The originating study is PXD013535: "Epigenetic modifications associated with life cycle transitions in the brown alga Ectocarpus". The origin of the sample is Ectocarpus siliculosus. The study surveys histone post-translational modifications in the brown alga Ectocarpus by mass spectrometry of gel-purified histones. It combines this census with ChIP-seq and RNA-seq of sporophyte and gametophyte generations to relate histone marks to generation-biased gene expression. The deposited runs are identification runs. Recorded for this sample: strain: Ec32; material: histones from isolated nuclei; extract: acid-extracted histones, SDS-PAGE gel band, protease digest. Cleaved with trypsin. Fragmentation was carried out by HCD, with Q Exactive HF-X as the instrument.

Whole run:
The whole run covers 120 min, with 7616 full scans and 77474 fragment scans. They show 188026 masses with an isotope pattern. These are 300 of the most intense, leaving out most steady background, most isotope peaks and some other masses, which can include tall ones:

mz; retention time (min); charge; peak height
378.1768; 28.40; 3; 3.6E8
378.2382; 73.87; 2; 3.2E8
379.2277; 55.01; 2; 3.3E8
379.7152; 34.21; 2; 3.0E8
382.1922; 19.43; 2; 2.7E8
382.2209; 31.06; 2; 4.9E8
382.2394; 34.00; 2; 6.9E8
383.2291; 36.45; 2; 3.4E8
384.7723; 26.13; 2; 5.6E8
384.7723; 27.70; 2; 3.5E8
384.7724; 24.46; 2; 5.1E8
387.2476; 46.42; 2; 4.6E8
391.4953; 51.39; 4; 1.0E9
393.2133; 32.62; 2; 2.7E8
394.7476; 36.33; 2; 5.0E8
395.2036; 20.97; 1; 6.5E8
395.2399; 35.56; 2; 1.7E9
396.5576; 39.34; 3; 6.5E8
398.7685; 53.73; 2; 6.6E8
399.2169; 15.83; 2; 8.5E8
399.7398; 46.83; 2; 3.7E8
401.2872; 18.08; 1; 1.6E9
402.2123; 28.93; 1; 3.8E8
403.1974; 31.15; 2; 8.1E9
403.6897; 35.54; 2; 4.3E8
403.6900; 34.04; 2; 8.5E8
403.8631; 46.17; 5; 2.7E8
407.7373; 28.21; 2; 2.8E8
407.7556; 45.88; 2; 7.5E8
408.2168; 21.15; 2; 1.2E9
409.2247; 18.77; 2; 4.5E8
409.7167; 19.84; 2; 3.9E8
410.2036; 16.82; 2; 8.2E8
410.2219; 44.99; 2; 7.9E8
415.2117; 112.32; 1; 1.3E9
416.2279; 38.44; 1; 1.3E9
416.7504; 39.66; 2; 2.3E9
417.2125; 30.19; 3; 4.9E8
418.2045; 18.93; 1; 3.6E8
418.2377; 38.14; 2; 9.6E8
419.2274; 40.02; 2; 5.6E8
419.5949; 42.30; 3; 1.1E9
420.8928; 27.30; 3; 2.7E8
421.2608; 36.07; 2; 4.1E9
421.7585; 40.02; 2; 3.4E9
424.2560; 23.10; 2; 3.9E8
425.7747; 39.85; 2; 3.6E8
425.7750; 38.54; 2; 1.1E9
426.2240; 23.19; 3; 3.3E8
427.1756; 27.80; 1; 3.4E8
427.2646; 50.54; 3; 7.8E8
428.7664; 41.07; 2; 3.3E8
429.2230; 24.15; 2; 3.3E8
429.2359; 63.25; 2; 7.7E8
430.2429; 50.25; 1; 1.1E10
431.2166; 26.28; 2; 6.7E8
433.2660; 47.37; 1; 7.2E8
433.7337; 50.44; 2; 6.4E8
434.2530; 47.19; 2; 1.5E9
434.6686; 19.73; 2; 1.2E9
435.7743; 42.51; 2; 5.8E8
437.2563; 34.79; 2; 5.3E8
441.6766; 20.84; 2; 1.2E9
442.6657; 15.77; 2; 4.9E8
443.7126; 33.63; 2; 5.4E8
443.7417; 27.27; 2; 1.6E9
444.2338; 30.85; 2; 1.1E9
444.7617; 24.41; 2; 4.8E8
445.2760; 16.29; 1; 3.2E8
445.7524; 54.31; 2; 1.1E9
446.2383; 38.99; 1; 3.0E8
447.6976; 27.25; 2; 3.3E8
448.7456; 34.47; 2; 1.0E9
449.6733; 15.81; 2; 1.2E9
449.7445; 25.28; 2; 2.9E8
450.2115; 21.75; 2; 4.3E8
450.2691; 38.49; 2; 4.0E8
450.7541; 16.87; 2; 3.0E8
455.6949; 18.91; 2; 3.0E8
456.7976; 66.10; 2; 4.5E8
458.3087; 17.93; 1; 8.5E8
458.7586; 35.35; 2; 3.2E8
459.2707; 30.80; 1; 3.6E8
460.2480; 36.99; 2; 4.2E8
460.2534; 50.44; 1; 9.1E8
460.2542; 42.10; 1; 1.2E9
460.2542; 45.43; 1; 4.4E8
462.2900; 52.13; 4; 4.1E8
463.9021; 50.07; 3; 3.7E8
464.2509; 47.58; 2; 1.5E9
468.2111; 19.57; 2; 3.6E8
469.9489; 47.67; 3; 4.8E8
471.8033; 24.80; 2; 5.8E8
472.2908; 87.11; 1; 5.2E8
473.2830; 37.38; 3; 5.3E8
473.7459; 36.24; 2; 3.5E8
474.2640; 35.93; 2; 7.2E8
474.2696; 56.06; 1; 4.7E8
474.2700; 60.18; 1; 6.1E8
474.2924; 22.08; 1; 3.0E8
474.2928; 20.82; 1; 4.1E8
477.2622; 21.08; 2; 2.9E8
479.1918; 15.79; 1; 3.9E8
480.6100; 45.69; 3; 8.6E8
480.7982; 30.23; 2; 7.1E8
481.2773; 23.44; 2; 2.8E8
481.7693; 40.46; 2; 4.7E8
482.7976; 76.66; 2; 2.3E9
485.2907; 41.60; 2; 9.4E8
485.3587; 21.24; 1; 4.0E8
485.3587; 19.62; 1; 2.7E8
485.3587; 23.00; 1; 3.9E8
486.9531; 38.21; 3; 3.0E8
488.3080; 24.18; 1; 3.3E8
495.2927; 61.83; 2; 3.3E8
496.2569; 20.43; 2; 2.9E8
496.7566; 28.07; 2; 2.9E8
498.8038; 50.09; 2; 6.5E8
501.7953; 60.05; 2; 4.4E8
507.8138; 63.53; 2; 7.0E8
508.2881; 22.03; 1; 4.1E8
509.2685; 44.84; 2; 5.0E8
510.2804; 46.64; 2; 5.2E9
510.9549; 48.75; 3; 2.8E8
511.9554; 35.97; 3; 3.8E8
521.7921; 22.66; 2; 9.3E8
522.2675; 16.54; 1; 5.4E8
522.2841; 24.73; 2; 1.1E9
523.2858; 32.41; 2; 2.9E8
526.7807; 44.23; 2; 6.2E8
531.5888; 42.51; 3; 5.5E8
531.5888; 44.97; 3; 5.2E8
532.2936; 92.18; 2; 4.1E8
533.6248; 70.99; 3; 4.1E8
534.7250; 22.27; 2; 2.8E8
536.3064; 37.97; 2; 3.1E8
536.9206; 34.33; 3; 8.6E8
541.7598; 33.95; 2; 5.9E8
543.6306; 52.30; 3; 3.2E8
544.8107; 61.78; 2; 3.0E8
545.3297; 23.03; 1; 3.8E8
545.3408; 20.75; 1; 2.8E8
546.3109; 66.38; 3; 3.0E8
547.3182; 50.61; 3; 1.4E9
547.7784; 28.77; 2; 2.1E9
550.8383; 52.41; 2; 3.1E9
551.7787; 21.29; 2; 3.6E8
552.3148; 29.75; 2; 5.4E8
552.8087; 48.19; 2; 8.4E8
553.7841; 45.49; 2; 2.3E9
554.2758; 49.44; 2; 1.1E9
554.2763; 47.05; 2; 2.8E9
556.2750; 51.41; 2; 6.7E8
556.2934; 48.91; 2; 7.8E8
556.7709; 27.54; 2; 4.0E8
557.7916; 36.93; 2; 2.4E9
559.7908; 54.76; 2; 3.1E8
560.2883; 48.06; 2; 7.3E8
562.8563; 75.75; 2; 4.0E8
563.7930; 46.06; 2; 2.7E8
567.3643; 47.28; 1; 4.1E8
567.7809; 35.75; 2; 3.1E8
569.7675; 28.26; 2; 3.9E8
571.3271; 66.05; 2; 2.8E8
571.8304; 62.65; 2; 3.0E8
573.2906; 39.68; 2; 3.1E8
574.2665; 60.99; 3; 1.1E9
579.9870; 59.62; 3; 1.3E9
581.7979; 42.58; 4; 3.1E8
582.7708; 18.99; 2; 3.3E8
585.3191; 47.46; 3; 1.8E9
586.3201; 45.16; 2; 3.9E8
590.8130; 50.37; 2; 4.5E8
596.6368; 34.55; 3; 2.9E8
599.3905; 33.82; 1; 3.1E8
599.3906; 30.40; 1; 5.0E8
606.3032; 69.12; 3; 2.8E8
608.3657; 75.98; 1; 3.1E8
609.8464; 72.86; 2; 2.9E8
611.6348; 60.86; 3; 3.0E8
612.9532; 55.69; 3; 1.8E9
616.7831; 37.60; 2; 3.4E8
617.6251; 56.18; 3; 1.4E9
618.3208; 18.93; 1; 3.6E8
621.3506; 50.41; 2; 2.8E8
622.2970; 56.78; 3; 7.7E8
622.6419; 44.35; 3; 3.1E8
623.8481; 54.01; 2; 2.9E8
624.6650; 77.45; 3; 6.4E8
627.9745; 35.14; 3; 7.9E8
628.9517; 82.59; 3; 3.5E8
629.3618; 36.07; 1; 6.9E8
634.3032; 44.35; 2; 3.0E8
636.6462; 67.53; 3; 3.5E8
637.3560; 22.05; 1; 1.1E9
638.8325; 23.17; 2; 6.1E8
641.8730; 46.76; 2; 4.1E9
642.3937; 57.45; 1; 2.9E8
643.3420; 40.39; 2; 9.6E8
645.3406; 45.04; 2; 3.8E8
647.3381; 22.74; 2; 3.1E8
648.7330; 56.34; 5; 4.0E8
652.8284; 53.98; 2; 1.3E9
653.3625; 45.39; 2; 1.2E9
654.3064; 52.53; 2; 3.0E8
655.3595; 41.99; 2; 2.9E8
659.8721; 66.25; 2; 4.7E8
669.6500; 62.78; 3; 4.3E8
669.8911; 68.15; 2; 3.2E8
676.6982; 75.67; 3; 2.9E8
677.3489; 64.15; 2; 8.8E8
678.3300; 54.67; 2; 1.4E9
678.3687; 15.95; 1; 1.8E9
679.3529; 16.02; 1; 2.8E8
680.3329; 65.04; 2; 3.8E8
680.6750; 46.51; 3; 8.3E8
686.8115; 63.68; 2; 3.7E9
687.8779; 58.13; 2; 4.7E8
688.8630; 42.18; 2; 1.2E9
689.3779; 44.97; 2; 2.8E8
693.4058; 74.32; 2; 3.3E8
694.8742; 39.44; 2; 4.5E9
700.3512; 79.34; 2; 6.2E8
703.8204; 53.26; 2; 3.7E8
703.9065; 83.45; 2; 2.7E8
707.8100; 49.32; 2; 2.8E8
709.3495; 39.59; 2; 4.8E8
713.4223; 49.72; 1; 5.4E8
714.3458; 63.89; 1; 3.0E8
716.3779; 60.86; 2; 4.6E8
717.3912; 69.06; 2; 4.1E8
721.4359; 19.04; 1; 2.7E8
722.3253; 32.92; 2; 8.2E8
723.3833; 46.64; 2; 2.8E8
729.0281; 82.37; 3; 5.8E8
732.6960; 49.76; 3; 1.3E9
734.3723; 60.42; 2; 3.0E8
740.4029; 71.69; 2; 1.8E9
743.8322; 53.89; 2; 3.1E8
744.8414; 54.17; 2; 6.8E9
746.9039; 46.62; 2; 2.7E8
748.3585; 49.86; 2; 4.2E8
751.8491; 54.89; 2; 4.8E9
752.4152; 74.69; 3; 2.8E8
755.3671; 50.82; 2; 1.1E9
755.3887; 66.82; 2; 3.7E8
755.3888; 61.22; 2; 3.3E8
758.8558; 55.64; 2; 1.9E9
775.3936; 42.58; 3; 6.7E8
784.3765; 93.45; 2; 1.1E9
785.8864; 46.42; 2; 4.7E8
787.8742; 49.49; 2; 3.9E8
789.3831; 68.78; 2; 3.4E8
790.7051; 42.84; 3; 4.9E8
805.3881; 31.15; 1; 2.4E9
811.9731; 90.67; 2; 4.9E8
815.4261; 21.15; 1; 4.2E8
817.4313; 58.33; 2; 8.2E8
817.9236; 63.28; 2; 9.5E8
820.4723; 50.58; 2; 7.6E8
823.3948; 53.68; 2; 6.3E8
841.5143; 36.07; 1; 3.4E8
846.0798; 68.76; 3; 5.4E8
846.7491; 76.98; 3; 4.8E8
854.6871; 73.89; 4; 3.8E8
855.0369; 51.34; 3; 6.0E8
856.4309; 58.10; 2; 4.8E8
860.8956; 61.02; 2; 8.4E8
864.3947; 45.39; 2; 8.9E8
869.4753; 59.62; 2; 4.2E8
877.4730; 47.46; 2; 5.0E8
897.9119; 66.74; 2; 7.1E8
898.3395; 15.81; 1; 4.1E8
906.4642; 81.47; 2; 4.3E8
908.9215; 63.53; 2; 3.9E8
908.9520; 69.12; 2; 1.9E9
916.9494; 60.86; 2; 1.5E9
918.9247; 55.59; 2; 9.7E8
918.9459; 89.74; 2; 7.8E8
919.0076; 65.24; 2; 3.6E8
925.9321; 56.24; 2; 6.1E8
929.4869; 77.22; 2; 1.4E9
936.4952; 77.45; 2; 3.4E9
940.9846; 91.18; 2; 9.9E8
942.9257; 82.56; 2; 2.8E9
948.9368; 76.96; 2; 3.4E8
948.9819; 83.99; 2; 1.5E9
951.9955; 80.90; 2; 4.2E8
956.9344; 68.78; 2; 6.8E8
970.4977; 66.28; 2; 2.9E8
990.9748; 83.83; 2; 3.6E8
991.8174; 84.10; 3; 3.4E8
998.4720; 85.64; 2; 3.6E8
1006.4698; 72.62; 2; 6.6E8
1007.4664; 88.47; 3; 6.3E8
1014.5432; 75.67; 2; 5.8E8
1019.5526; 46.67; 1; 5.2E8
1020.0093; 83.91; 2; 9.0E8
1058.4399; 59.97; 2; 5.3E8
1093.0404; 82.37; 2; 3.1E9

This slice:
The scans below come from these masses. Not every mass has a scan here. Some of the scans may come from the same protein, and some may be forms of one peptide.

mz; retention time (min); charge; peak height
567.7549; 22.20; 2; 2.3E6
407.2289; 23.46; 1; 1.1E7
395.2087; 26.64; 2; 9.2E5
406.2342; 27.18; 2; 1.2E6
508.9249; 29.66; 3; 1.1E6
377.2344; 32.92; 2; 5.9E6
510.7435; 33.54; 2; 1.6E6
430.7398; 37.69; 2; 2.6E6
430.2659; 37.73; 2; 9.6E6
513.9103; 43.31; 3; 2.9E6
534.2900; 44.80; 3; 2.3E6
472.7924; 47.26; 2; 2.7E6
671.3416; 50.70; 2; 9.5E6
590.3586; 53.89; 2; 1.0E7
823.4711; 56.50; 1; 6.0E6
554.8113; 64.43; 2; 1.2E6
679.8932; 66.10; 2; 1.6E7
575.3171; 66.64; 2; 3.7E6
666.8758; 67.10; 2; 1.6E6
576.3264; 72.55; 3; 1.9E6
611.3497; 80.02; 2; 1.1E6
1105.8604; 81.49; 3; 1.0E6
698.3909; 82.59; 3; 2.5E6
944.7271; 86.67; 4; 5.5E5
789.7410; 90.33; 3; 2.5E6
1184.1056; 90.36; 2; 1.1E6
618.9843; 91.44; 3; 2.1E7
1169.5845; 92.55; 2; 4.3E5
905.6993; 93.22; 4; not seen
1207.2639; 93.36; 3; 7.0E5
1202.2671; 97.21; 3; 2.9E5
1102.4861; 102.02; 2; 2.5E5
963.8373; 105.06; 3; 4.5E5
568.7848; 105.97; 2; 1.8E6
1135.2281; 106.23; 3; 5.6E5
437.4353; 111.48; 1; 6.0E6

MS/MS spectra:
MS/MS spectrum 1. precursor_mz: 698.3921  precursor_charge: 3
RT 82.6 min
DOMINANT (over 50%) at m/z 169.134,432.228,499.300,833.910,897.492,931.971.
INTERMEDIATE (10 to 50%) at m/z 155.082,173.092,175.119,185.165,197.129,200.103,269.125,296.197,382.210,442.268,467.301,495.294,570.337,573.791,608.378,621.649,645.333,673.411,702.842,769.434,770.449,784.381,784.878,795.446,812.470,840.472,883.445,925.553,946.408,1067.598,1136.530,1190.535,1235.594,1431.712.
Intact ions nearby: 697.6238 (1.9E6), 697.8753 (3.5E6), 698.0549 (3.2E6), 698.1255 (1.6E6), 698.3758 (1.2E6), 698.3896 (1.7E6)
Suggested sequence: TAIGVVGDLAQGLGAAQAPNLR as its M+1 isotope
Est. probability: 90%
Peaks accounted for:
b2-H2O	155.082
b2	173.092
y1	175.119
int. GAA	200.103
b5	442.268
y4	499.300
y5	570.337
y7	769.434
y8	840.472
y11	1067.598

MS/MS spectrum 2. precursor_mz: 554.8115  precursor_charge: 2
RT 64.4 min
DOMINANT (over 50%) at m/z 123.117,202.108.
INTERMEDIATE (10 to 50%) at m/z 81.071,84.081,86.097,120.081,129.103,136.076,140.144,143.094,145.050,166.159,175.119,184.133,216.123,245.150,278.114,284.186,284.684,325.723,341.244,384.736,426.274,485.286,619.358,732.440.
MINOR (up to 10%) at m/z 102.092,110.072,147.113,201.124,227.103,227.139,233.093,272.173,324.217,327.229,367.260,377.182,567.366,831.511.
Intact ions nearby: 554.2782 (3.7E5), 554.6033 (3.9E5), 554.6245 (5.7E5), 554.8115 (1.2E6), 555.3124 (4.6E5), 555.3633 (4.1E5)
Suggested sequence: YNVITFVPR
Est. probability: 99%
Peaks accounted for:
imm(L/I)	86.097
imm(F)	120.081
imm(Y)	136.076
y1	175.119
y2	272.173
b2	278.114
b3	377.182
y5	619.358
y6	732.440
y7	831.511

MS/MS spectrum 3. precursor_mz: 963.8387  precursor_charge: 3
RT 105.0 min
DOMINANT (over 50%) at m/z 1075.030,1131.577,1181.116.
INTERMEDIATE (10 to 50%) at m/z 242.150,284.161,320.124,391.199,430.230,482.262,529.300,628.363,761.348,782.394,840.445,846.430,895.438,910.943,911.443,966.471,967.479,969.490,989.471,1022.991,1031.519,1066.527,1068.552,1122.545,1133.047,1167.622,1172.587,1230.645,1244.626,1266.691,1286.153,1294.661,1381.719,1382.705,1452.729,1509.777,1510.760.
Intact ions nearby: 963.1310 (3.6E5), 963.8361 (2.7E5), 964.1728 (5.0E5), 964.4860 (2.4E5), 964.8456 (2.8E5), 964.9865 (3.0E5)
Suggested sequence: STLQVVLSQLEQSFSAPVLTAEDRDR
Est. probability: 90%
Peaks accounted for:
int. LQ	242.150
b3-H2O	284.161
b4	430.230
b5	529.300
b6	628.363
y6	761.348
y14++	782.394
y15++	846.430
y16++	910.943
y16++ isotope	911.443
y17++	967.479
y18-NH3++	1022.991
y18++	1031.519
y19-NH3++	1066.527
y19++	1075.030
y20-H2O++	1122.545
y20++	1131.577
y21-NH3++	1172.587
y21++	1181.116
y22++	1230.645
y23-NH3++	1286.153
y23++	1294.661
Probably co-isolated: FGDVGADVVVESTGIFTSK (2+), giving b3 320.124, y4 482.262, y8 840.445, y9 969.490, y10 1068.552, y11 1167.622, y12 1266.691, y13 1381.719, y15 1509.777

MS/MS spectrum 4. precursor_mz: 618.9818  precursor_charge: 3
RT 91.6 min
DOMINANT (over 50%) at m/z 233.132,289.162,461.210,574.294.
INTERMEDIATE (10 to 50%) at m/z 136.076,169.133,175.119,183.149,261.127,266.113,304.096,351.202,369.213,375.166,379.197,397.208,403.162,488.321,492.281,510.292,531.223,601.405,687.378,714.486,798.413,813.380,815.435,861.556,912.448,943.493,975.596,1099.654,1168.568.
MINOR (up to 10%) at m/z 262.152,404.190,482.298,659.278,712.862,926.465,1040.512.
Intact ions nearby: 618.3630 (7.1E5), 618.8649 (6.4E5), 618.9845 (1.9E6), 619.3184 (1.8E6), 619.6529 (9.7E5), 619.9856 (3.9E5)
Suggested sequence: unidentified
A peptide near this m/z would explain some peaks: M[+15.9949]INFLLLISR (2+), giving y1 175.119, b2 261.127, y2 262.152, y4 488.321, y5 601.405, y6 714.486, y7 861.556, y8 975.596

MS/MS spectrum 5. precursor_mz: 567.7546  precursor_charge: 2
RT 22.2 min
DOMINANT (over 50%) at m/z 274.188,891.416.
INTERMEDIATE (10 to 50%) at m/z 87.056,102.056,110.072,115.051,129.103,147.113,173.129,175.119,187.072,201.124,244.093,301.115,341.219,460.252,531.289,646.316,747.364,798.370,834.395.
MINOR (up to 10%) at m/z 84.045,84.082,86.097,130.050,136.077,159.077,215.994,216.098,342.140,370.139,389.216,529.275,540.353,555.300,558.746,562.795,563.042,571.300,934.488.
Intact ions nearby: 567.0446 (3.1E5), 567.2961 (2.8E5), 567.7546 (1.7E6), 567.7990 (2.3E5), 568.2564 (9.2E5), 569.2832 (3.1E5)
Suggested sequence: GGEGSTDAADVR
Est. probability: 99%
Peaks accounted for:
imm(E-H2O)	84.045
a2	87.056
imm(E)	102.056
b2	115.051
int. GE-CO	159.077
y1	175.119
int. GE	187.072
a3	216.098
b3	244.093
y2	274.188
b4	301.115
b5-H2O	370.139
y3	389.216
y4	460.252
y5	531.289
precursor-H2O++	558.746
y6	646.316
y7	747.364
y8	834.395
y9	891.416

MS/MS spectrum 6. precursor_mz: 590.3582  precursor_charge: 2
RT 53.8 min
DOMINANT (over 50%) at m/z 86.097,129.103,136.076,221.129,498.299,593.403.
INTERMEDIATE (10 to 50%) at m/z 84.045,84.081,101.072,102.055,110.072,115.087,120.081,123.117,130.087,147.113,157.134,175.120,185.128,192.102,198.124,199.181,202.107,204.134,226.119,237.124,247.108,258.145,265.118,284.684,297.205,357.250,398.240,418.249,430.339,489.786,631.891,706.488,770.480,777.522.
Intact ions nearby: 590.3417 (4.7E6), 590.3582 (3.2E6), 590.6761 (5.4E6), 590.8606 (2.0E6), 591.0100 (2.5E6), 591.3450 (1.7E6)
Suggested sequence: IAPQGGVSIPLK
Est. probability: 90%
Peaks accounted for:
imm(Q-NH3)	84.045
imm(K-NH3)	84.081
imm(L/I)	86.097
imm(Q)	101.072
y1-H2O	129.103
y1-NH3	130.087
y1	147.113
a2	157.134
b2	185.128
y3	357.250
y10-NH3++	489.786
y10++	498.299
y8	770.480

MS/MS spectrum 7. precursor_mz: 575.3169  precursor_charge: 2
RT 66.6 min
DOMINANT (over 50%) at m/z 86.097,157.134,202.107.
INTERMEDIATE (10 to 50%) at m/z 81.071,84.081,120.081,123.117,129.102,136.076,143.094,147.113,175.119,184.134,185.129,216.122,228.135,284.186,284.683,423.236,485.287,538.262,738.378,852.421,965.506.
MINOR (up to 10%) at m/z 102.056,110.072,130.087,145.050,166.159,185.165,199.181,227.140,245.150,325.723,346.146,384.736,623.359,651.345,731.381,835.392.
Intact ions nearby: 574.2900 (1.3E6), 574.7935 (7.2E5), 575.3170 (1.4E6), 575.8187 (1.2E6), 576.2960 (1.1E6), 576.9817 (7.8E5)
Suggested sequence: ALINSLDFTR
Est. probability: 99%
Peaks accounted for:
imm(L/I)	86.097
imm(F)	120.081
a2	157.134
y1	175.119
b2	185.129
int. IN	228.135
y3	423.236
y4	538.262
y5	651.345
y6	738.378
y7-NH3	835.392
y7	852.421
y8	965.506

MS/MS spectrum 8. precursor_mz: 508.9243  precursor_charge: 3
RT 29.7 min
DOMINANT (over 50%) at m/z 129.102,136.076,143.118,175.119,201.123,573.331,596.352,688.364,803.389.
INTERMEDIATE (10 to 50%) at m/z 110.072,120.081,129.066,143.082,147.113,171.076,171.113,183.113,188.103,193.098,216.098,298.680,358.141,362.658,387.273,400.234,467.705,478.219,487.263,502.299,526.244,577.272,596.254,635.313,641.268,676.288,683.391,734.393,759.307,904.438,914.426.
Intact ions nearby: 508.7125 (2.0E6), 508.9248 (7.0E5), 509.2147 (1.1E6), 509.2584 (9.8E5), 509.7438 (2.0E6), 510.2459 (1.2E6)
Suggested sequence: AGSM[+15.9949]QTLHSPVAGPR
Est. probability: 90%
Peaks accounted for:
imm(H)	110.072
b2	129.066
y1	175.119
a3	188.103
b3	216.098
y6++	298.680
y4	400.234
y6	596.352
y7	683.391
Probably co-isolated: NTDDADVIR (2+), giving y3 387.273, y4 502.299, y6 688.364, y7 803.389, y8 904.438

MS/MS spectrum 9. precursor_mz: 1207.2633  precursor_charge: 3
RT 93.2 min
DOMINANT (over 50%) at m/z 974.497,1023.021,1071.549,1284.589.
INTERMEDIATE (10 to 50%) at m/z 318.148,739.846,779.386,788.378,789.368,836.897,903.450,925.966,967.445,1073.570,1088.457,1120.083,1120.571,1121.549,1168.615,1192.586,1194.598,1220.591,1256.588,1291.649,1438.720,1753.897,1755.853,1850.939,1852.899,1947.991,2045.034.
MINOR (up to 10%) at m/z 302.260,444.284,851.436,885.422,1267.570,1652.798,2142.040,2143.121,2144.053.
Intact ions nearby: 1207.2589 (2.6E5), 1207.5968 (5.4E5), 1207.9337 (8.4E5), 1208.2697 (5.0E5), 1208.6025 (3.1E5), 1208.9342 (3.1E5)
Suggested sequence: M[+15.9949]GLPGM[+15.9949]GFQHPVPPPPPPPAFFPGSASLFEQLDK
Est. probability: 90%
Peaks accounted for:
b3	318.148
b14++	739.846
y6	779.386
b15++	788.378
b16++	836.897
b17++	885.422
y17++	925.966
y18++	974.497
y19++	1023.021
y20++	1071.549
b10	1088.457
y21++	1120.083
y10-NH3	1120.571
y22++	1168.615
y11	1194.598
b12-CH4SO	1220.591
a12	1256.588
b12-NH3	1267.570
b12	1284.589
y12	1291.649
y13	1438.720
y16	1753.897
y17	1850.939
y18	1947.991
y19	2045.034

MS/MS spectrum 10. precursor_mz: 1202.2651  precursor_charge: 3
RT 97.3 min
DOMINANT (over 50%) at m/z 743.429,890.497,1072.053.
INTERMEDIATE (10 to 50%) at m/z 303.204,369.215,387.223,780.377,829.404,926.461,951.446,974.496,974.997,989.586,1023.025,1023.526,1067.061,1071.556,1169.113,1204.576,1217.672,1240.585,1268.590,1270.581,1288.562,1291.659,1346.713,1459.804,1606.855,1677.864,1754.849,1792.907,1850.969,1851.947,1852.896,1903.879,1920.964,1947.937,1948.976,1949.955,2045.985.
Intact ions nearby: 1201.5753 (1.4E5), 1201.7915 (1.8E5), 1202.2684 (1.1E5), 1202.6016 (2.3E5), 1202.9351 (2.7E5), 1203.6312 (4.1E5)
Suggested sequence: MGLP[+15.9949]GMGFQHPVPPPPPPPAFFPGSASLFEQLDK as its M+1 isotope
Est. probability: 25%
Close rivals: MGLPGM[+15.9949]GFQHPVPPPPPPPAFFPGSASLFEQLDK as its M+1 isotope, probability 25%
Peaks accounted for under the best match:
b15++	780.377
b19++	974.496
b19++ isotope	974.997
y19++	1023.025
y19++ isotope	1023.526
y20++	1071.556
y20++ isotope	1072.053
b12	1268.590
y12	1291.659
y17	1850.969
b19	1947.937

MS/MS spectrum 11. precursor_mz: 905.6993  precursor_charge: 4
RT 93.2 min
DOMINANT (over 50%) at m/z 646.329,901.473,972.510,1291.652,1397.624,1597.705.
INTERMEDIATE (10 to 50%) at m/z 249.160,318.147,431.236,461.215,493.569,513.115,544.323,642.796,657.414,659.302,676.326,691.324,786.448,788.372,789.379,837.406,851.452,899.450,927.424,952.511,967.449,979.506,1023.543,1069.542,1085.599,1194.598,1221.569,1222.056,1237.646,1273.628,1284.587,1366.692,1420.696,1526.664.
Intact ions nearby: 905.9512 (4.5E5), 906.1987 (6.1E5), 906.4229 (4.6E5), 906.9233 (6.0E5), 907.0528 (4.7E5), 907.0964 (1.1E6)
The same neutral mass as scan 9, in a different charge state and at about the same time. The peaks in common include that scan's b3, b12, b15++, y11 and y12.
Suggested sequence: M[+15.9949]GLPGM[+15.9949]GFQHPVPPPPPPPAFFPGSASLFEQLDK
Est. probability: 60%
Peaks accounted for:
b3	318.147
int. HPVP	431.236
b12++	642.796
y12++	646.329
b13++	691.324
b15++	788.372
y8	979.506
y11	1194.598
b12	1284.587
y12	1291.652
y13-H2O	1420.696

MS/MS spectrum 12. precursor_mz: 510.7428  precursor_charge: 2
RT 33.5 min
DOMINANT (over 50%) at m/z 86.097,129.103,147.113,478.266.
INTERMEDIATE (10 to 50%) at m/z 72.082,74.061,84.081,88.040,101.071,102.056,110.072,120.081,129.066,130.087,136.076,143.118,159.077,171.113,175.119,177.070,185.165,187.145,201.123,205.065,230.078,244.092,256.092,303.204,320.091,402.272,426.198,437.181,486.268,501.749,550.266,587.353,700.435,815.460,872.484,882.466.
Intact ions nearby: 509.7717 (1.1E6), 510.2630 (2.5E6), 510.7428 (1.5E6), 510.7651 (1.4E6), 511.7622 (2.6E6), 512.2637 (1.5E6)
Suggested sequence: GADNIIM[+15.9949]DR
Est. probability: 99%
Peaks accounted for:
imm(L/I)	86.097
imm(D)	88.040
a2	101.071
b2	129.066
y1	175.119
b3	244.092
y3	437.181
y4-CH4SO	486.268
y4	550.266
Probably co-isolated: M[+15.9949]GDLGQVGVK (2+), giving y1 147.113, b2 205.065, y3 303.204, b3 320.091, y4 402.272, y6 587.353, y7 700.435, y8 815.460, y9 872.484

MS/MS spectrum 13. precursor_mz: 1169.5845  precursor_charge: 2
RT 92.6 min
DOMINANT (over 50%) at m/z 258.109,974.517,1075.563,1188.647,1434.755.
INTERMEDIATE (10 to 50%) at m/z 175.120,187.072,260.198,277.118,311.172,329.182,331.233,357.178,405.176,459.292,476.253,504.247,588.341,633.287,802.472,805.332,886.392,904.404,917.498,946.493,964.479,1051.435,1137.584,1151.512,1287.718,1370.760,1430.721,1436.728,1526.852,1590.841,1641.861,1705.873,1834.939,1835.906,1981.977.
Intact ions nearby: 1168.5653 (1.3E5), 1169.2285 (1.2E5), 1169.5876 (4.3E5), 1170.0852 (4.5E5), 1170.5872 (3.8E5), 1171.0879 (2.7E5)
Suggested sequence: no confident match

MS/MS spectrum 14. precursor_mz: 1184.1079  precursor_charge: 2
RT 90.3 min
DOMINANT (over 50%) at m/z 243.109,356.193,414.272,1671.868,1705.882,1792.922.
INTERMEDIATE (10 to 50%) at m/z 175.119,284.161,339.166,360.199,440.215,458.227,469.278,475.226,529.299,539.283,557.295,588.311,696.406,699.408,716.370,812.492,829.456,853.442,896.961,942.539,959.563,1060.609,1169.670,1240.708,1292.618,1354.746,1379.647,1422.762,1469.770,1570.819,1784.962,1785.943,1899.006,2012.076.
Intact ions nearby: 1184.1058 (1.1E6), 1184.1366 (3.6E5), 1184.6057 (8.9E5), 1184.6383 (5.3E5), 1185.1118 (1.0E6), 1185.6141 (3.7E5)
Suggested sequence: TSLSSVSPGESFQTFLGIDPAVK
Est. probability: 90%
Peaks accounted for:
b3-H2O	284.161
y4	414.272
b5-H2O	458.227
y5	529.299
b6-H2O	557.295
y7	699.408
y8	812.492
y16++	853.442
y17++	896.961
y9-NH3	942.539
y9	959.563
y10	1060.609
y13	1422.762
y16	1705.882
y17	1792.922
Probably co-isolated: NQILNLTTDNANILLQIDNAR (2+), giving y1 175.119, b2 243.109, b3 356.193, y3 360.199, b4 469.278, y4 475.226, y5 588.311, b6 696.406, y6 716.370, y7 829.456, y10 1169.670, y11 1240.708, y12 1354.746, y13 1469.770, y14 1570.819, y15 1671.868, y16 1784.962, y17 1899.006, y18 2012.076

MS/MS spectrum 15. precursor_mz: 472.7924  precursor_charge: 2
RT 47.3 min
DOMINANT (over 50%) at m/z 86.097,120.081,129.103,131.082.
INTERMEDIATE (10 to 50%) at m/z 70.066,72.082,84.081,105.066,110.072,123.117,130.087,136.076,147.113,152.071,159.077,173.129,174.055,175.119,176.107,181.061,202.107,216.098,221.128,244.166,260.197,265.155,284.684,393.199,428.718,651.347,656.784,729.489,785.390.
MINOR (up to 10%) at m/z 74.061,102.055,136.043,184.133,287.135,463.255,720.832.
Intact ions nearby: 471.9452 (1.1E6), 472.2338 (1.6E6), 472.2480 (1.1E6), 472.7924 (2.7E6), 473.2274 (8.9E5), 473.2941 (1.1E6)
Suggested sequence: SQALLTAIK
Est. probability: 99%
Peaks accounted for:
imm(T)	74.061
imm(K-NH3)	84.081
imm(L/I)	86.097
y1-H2O	129.103
y1-NH3	130.087
y1	147.113
b2	216.098
y2	260.197
b3	287.135
y7	729.489

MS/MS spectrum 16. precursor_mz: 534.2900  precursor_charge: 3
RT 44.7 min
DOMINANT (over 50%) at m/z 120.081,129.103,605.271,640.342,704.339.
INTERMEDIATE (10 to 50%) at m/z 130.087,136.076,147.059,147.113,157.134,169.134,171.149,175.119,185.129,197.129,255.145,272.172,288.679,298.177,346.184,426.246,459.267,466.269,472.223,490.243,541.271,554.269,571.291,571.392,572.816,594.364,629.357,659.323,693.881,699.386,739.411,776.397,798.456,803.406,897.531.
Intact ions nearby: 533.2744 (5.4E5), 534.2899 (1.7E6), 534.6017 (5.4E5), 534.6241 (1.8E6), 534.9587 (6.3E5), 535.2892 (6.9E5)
Suggested sequence: KVPVTC[+71.0371]VVVDAM[+15.9949]PR
Est. probability: 70%
Peaks accounted for:
y1	175.119
y2-NH3	255.145
y2	272.172
int. PVT	298.177
y4-CH4SO	426.246
int. PVTC[+71.0371]	472.223
y4	490.243
y5-CH4SO	541.271
int. PVTC[+71.0371]V	571.291
y5	605.271
y6-CH4SO	640.342
b6	699.386
y6	704.339
y7-CH4SO	739.411
b7	798.456
y7	803.406
b8	897.531

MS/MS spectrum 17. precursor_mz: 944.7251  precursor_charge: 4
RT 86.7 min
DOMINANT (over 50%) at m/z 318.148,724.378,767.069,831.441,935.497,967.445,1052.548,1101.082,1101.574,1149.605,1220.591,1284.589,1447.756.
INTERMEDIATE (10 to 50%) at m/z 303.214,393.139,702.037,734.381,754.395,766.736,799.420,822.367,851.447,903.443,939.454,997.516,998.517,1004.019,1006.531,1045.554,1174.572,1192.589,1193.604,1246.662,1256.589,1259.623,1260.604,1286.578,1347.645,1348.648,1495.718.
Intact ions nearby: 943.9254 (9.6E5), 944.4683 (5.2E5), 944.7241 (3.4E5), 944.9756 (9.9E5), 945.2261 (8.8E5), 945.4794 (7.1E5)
Relative to scan 9, the neutral mass is about 156.10 Da heavier. Shared peaks include scan 9's b3 and b12. Shifted by that mass, divided by the ion's charge: scan 9's y6 to 935.497 (y7 here), y12 to 1447.756 (y13 here), y17++ to 1004.019 (y18++ here), y18++ to 1052.548 (y19++ here), y19++ to 1101.082 (y20++ here).
Suggested sequence: M[+15.9949]GLPGM[+15.9949]GFQHPVPPPPPPPAFFPGSASLFEQLDKR
Est. probability: 90%
Peaks accounted for:
y2	303.214
b3	318.148
y19+++	702.037
y13++	724.378
y20+++	734.381
y21+++	766.736
y21+++ isotope	767.069
y23+++	831.441
y7	935.497
y18++	1004.019
y19++	1052.548
y20++	1101.082
y20++ isotope	1101.574
y21++	1149.605
b12-CH4SO	1220.591
y23++	1246.662
a12	1256.589
b12	1284.589
y13	1447.756

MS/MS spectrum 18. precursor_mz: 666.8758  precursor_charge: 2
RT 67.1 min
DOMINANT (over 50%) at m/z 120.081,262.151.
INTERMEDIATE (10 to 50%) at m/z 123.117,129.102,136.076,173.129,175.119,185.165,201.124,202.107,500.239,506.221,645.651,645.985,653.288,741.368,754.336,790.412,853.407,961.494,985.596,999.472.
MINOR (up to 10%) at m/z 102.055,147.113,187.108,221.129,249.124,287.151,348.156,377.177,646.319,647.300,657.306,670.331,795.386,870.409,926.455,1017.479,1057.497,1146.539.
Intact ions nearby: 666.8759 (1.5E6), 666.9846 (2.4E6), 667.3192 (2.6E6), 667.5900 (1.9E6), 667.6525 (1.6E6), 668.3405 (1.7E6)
Suggested sequence: SLM[+15.9949]PVVLETLSK
Est. probability: 90%
Peaks accounted for:
imm(E)	102.055
y1-H2O	129.102
y1	147.113
a2	173.129
b2	201.124
b3	348.156
y9	985.596
Probably co-isolated: M[+15.9949]PERPPAFGFVTFEDSR (3+), giving y1 175.119, y2 262.151, y3 377.177, y4 506.221, y5 653.288, y6 754.336, b7 795.386, y7 853.407, b9 999.472, y9 1057.497, b10 1146.539

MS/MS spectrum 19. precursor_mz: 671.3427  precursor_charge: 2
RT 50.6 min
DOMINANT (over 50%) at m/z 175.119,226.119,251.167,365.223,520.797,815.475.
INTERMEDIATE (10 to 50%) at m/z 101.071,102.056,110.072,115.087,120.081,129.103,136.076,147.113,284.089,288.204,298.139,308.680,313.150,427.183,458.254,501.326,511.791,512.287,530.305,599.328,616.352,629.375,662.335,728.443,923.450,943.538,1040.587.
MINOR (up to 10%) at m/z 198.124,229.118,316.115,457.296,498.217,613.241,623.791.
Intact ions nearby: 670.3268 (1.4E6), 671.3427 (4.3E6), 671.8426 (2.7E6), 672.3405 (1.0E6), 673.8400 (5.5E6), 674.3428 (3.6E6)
Suggested sequence: EGDPQSVVNQLR
Est. probability: 99%
Peaks accounted for:
imm(Q)	101.071
a1	102.056
y1	175.119
int. PQ-CO	198.124
int. PQ	226.119
b3-H2O	284.089
y2	288.204
int. PQS	313.150
y9-H2O++	511.791
y9-NH3++	512.287
y9++	520.797
y4	530.305
y5	629.375
precursor-H2O++	662.335
y6	728.443
y7	815.475
y8	943.538
y9	1040.587

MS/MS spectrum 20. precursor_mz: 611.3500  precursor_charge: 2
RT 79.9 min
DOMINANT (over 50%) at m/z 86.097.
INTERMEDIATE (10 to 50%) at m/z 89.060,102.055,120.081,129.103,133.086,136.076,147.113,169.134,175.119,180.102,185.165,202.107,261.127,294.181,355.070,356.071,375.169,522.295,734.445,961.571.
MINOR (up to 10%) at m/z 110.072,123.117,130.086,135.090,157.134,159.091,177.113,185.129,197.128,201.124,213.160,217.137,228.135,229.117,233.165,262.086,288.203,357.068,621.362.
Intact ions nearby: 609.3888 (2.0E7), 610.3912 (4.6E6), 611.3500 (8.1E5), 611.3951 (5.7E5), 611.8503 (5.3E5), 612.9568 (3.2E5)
Suggested sequence: IM[+15.9949]NILVEVFK
Est. probability: 99%
Peaks accounted for:
imm(L/I)	86.097
imm(E)	102.055
imm(F)	120.081
y1-H2O	129.103
y1-NH3	130.086
y1	147.113
int. LV-CO	185.165
b2-CH4SO	197.128
int. VE-CO	201.124
int. LV	213.160
int. NI	228.135
int. VE	229.117
b2	261.127
int. M[+15.9949]N	262.086
y2	294.181
b3	375.169
y4	522.295
y5	621.362
y6	734.445
y8	961.571

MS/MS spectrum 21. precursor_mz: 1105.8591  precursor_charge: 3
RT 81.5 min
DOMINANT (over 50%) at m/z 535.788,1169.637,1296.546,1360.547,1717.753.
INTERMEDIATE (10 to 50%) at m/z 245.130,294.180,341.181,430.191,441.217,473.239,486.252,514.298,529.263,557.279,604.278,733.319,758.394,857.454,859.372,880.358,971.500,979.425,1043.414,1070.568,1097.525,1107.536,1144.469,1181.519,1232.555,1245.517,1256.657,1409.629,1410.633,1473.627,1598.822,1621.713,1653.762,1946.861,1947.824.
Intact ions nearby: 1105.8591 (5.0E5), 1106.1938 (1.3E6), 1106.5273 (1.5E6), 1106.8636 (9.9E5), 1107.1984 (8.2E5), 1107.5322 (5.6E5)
Suggested sequence: unassigned

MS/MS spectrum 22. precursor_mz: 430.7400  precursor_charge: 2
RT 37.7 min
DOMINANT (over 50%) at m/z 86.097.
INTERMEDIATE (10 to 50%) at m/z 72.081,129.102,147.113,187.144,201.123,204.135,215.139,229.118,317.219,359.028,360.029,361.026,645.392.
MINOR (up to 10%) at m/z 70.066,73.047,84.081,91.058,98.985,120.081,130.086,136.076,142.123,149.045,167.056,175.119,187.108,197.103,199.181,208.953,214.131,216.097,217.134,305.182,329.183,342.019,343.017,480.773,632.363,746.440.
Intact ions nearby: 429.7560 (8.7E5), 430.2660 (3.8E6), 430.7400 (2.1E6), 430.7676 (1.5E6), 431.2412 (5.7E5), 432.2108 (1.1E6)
Suggested sequence: VELDVTGK
Est. probability: 98%
Peaks accounted for:
imm(V)	72.081
imm(K-NH3)	84.081
imm(L/I)	86.097
y1-H2O	129.102
y1-NH3	130.086
y1	147.113
y2-NH3	187.108
a2	201.123
y2	204.135
b2	229.118
y3	305.182
y6	632.363

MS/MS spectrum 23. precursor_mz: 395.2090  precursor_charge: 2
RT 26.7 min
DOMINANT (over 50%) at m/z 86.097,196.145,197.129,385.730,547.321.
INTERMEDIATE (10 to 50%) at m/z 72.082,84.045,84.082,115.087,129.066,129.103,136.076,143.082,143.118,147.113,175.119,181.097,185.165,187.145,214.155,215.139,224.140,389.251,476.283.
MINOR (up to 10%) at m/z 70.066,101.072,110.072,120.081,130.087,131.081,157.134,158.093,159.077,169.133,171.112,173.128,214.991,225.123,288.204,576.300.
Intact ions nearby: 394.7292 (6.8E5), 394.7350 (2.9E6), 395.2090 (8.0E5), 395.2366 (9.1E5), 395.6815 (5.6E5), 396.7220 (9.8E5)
Suggested sequence: no reliable match

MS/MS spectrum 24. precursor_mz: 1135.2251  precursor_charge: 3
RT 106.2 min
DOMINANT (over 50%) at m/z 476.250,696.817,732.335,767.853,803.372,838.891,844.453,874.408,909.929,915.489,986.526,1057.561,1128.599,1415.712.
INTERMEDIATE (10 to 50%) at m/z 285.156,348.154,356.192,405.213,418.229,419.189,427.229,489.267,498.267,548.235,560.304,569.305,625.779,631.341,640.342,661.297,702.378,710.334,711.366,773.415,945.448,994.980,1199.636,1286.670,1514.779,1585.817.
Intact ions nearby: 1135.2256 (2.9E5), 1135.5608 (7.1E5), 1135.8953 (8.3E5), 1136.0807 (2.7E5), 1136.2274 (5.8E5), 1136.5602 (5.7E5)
Suggested sequence: unknown

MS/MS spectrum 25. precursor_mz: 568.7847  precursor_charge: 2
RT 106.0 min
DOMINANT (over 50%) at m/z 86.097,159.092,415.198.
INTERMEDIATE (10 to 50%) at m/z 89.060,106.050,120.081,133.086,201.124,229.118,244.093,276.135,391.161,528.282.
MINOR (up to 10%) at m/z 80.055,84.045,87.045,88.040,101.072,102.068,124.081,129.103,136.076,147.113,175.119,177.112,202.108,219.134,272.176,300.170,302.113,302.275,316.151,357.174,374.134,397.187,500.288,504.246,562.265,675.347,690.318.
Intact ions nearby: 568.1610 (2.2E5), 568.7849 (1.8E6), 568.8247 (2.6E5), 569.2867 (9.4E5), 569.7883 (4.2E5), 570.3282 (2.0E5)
Suggested sequence: LDWLFQDLS
Est. probability: 99%
Peaks accounted for:
imm(Q-NH3)	84.045
imm(L/I)	86.097
y1-H2O	88.040
imm(Q)	101.072
y1	106.050
imm(F)	120.081
imm(W)	159.092
a2	201.124
y2	219.134
b2	229.118
int. QD	244.093
int. WL-CO	272.176
int. FQ	276.135
int. WL	300.170
int. DW	302.113
y3-H2O	316.151
int. QDL	357.174
int. FQD	391.161
b3-H2O	397.187
b3	415.198
a4	500.288
int. LFQD	504.246
b4	528.282
int. DWLF	562.265
b5	675.347

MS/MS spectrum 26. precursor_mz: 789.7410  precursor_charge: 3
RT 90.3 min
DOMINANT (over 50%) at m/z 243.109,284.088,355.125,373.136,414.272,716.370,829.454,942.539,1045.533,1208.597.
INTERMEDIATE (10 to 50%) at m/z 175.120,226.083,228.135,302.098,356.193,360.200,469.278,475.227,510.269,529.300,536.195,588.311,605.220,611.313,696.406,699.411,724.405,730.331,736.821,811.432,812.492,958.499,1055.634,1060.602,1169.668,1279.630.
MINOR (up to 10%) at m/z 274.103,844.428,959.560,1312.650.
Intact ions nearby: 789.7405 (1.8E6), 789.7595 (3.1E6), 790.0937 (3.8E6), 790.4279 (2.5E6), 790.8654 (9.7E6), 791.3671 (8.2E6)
Same neutral mass as scan 14, at another charge and at about the same time. Recurring here: that scan's y4, y5, y7, y8, y9 and y10.
Suggested sequence: TSLSSVSPGESFQTFLGIDPAVK
Est. probability: 90%
Peaks accounted for:
y4	414.272
y5	529.300
y7	699.411
y8	812.492
y9-NH3	942.539
y9	959.560
y10	1060.602
Probably co-isolated: NQILNLTTDNANILLQIDNAR (3+), giving y1 175.120, b2 243.109, b3 356.193, y3 360.200, b4 469.278, y4 475.227, y5 588.311, b6 696.406, y6 716.370, y7 829.454, y10 1169.668, b12 1312.650

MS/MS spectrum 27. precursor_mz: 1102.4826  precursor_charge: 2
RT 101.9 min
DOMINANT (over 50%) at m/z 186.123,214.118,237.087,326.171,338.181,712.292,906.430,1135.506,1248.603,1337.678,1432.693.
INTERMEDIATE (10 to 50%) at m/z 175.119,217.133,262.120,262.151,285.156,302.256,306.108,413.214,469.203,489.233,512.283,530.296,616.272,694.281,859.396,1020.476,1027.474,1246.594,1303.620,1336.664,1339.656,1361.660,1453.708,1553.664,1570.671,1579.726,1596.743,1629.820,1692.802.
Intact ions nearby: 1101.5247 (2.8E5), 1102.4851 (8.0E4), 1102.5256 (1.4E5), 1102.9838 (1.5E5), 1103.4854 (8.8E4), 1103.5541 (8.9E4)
Suggested sequence: unknown

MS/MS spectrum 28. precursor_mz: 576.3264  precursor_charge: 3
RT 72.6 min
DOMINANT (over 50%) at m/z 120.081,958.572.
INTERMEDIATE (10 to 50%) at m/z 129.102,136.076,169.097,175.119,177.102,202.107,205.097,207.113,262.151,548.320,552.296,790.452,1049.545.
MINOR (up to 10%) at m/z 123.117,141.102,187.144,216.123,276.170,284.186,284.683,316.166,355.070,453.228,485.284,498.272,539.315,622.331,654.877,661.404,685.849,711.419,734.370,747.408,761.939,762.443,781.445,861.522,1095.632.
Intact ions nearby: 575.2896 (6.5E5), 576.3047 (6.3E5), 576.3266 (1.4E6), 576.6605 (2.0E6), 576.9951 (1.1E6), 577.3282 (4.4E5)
Suggested sequence: FGTLNVHPSLLPLYR
Est. probability: 99%
Peaks accounted for:
imm(F)	120.081
imm(Y)	136.076
y1	175.119
a2	177.102
b2	205.097
y9-H2O++	539.315
y4	548.320
y11++	654.877
y5	661.404
y12++	711.419
y13++	761.939
y13++ isotope	762.443
y14-H2O++	781.445
y14++	790.452
y7	861.522
y8	958.572
b10-NH3	1049.545
y9	1095.632

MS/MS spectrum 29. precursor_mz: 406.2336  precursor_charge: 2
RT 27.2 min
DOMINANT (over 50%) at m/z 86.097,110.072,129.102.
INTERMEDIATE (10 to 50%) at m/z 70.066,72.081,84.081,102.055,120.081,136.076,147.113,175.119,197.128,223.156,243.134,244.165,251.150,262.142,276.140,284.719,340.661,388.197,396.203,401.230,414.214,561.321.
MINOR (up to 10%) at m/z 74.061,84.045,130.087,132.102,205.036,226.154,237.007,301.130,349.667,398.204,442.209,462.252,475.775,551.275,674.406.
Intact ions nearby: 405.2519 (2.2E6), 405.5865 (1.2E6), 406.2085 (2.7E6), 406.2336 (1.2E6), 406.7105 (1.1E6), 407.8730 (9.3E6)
Suggested sequence: HLVGVMR
Est. probability: 98%
Peaks accounted for:
imm(V)	72.081
imm(L/I)	86.097
imm(H)	110.072
y1	175.119
a2	223.156
b2	251.150
y4	462.252
y5	561.321
y6	674.406

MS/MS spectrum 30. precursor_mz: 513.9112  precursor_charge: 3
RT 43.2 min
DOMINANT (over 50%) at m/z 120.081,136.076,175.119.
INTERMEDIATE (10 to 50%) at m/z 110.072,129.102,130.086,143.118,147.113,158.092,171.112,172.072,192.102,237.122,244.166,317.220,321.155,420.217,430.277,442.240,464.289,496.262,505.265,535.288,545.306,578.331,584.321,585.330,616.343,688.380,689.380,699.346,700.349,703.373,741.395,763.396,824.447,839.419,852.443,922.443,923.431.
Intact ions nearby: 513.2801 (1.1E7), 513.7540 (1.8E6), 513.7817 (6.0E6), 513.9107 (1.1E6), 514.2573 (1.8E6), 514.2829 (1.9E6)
Suggested sequence: HNTYSFSSADAALR
Est. probability: 90%
Peaks accounted for:
imm(H)	110.072
imm(F)	120.081
imm(Y)	136.076
y1-NH3	158.092
y1	175.119
y4	430.277
y5	545.306
y6	616.343
y7	703.373
Probably co-isolated: NGNYNFGLK (2+), giving y1 147.113, b2 172.072, y3 317.220, y4 464.289, y5 578.331, y6 741.395

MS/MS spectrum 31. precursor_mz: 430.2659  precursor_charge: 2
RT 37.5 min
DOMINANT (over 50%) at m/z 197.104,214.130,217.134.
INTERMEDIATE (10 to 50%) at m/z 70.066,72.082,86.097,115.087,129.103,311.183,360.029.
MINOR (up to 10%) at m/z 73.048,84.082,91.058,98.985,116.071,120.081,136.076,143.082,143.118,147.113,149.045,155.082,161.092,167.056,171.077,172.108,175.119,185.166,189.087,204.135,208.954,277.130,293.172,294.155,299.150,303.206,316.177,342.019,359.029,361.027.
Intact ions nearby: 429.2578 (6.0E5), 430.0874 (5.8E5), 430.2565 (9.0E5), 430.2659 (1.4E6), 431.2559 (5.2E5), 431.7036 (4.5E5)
Suggested sequence: STAALIVGK
Est. probability: 90%
Peaks accounted for:
imm(V)	72.082
imm(K-NH3)	84.082
imm(L/I)	86.097
y1-H2O	129.103
y1	147.113
a2	161.092
b2-H2O	171.077
b2	189.087
y2	204.135
y3	303.206

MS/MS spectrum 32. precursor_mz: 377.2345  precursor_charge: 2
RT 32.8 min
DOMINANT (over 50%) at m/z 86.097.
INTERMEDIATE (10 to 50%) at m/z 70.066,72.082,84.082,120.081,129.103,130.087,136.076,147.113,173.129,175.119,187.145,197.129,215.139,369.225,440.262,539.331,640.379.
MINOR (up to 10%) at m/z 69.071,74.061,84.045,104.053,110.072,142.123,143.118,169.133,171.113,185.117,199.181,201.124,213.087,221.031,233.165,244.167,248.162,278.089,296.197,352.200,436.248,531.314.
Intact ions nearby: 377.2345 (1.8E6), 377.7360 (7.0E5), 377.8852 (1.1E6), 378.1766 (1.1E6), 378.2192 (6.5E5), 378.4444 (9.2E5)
Suggested sequence: ITVAPPR
Est. probability: 98%
Peaks accounted for:
imm(P)	70.066
imm(V)	72.082
imm(T)	74.061
imm(L/I)	86.097
int. VA-CO	143.118
int. VA	171.113
int. TV-CO	173.129
y1	175.119
a2	187.145
b2-H2O	197.129
int. TV	201.124
b2	215.139
b3-H2O	296.197
y3-NH3	352.200
y3	369.225
y4	440.262
y5	539.331
y6	640.379

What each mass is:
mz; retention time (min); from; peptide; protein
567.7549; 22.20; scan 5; GGEGSTDAADVR; Bcs1 aaa-type ATPase, putative (D7FQ69)
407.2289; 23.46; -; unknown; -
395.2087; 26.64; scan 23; unknown; -
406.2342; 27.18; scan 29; HLVGVMR; LSm1
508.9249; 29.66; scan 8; AGSM[+15.9949]QTLHSPVAGPR; Importin N-terminal domain-containing protein (D8LEE3)
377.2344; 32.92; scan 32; ITVAPPR; DUF4139 domain-containing protein (D8LRN7)
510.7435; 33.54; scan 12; GADNIIM[+15.9949]DR; Phospholipid-transporting ATPase (D8LGJ4)
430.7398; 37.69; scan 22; VELDVTGK; Phospholipid-transporting ATPase (D8LGJ4)
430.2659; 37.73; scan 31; STAALIVGK; Importin N-terminal domain-containing protein (D8LEE3)
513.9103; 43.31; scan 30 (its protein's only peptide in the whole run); HNTYSFSSADAALR; Uncharacterized protein (D8LSV8) (rests on one peptide)
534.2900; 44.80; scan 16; KVPVTC[+71.0371]VVVDAM[+15.9949]PR (uncertain); DUF4139 domain-containing protein (D8LRN7), if the peptide is right
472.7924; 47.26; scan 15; SQALLTAIK; Bcs1 aaa-type ATPase, putative (D7FQ69)
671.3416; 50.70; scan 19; EGDPQSVVNQLR; Phospholipid-transporting ATPase (D8LGJ4)
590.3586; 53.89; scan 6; IAPQGGVSIPLK; DUF4139 domain-containing protein (D8LRN7)
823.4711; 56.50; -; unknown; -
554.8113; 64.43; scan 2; YNVITFVPR; Phospholipid-transporting ATPase (D8LGJ4)
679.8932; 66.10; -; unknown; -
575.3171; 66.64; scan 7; ALINSLDFTR; Importin N-terminal domain-containing protein (D8LEE3)
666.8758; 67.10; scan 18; SLM[+15.9949]PVVLETLSK; Importin N-terminal domain-containing protein (D8LEE3)
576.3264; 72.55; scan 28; FGTLNVHPSLLPLYR; FMT
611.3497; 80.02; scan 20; IM[+15.9949]NILVEVFK; Importin N-terminal domain-containing protein (D8LEE3)
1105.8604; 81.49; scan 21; unknown; -
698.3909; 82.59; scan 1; TAIGVVGDLAQGLGAAQAPNLR as its M+1 isotope; Importin N-terminal domain-containing protein (D8LEE3)
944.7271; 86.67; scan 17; M[+15.9949]GLPGM[+15.9949]GFQHPVPPPPPPPAFFPGSASLFEQLDKR; LSm1
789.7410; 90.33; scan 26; TSLSSVSPGESFQTFLGIDPAVK; DUF4139 domain-containing protein (D8LRN7)
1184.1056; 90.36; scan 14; TSLSSVSPGESFQTFLGIDPAVK; DUF4139 domain-containing protein (D8LRN7)
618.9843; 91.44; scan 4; unknown; -
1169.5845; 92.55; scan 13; unknown; -
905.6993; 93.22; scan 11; M[+15.9949]GLPGM[+15.9949]GFQHPVPPPPPPPAFFPGSASLFEQLDK (uncertain); LSm1, if the peptide is right
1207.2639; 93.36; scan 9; M[+15.9949]GLPGM[+15.9949]GFQHPVPPPPPPPAFFPGSASLFEQLDK; LSm1
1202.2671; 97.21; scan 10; MGLP[+15.9949]GMGFQHPVPPPPPPPAFFPGSASLFEQLDK as its M+1 isotope (only a guess); LSm1, if the peptide is right
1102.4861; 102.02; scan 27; unknown; -
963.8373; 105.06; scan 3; STLQVVLSQLEQSFSAPVLTAEDRDR; Importin N-terminal domain-containing protein (D8LEE3)
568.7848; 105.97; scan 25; LDWLFQDLS; LSm1
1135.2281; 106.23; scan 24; unknown; -
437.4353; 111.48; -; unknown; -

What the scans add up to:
- Scans 1, 3, 7, 8, 18, 20 and 31: 7 peptides of Importin N-terminal domain-containing protein (Esi_0013_0190, D8LEE3). These scans cover residues 93-116, 197-206, 318-329, 540-565, 595-604 and 802-823 of its 859 residues.
- Scans 2, 12, 19 and 22: 4 peptides of Phospholipid-transporting ATPase (Esi_0168_0050, D8LGJ4). These scans cover residues 42-50, 556-563, 600-608 and 743-754 of its 1381 residues.
- Scans 5 and 15: 2 peptides of Bcs1 aaa-type ATPase, putative (Esi_0002_0193, D7FQ69). These scans cover residues 153-161 and 619-630 of its 852 residues.
- Scans 6, 14, 26 and 32: 3 peptides of DUF4139 domain-containing protein (Esi_0069_0070, D8LRN7). These scans cover residues 472-501 and 619-630 of its 646 residues. Scan 16 may belong here too.
- Scans 9, 17, 25 and 29: 4 peptides of U6 snRNA-associated Sm-like protein LSm1 (LSm1, D8LL00). These scans cover residues 1-35, 45-51 and 130-138 of its 138 residues. Scans 10 and 11 may belong here too.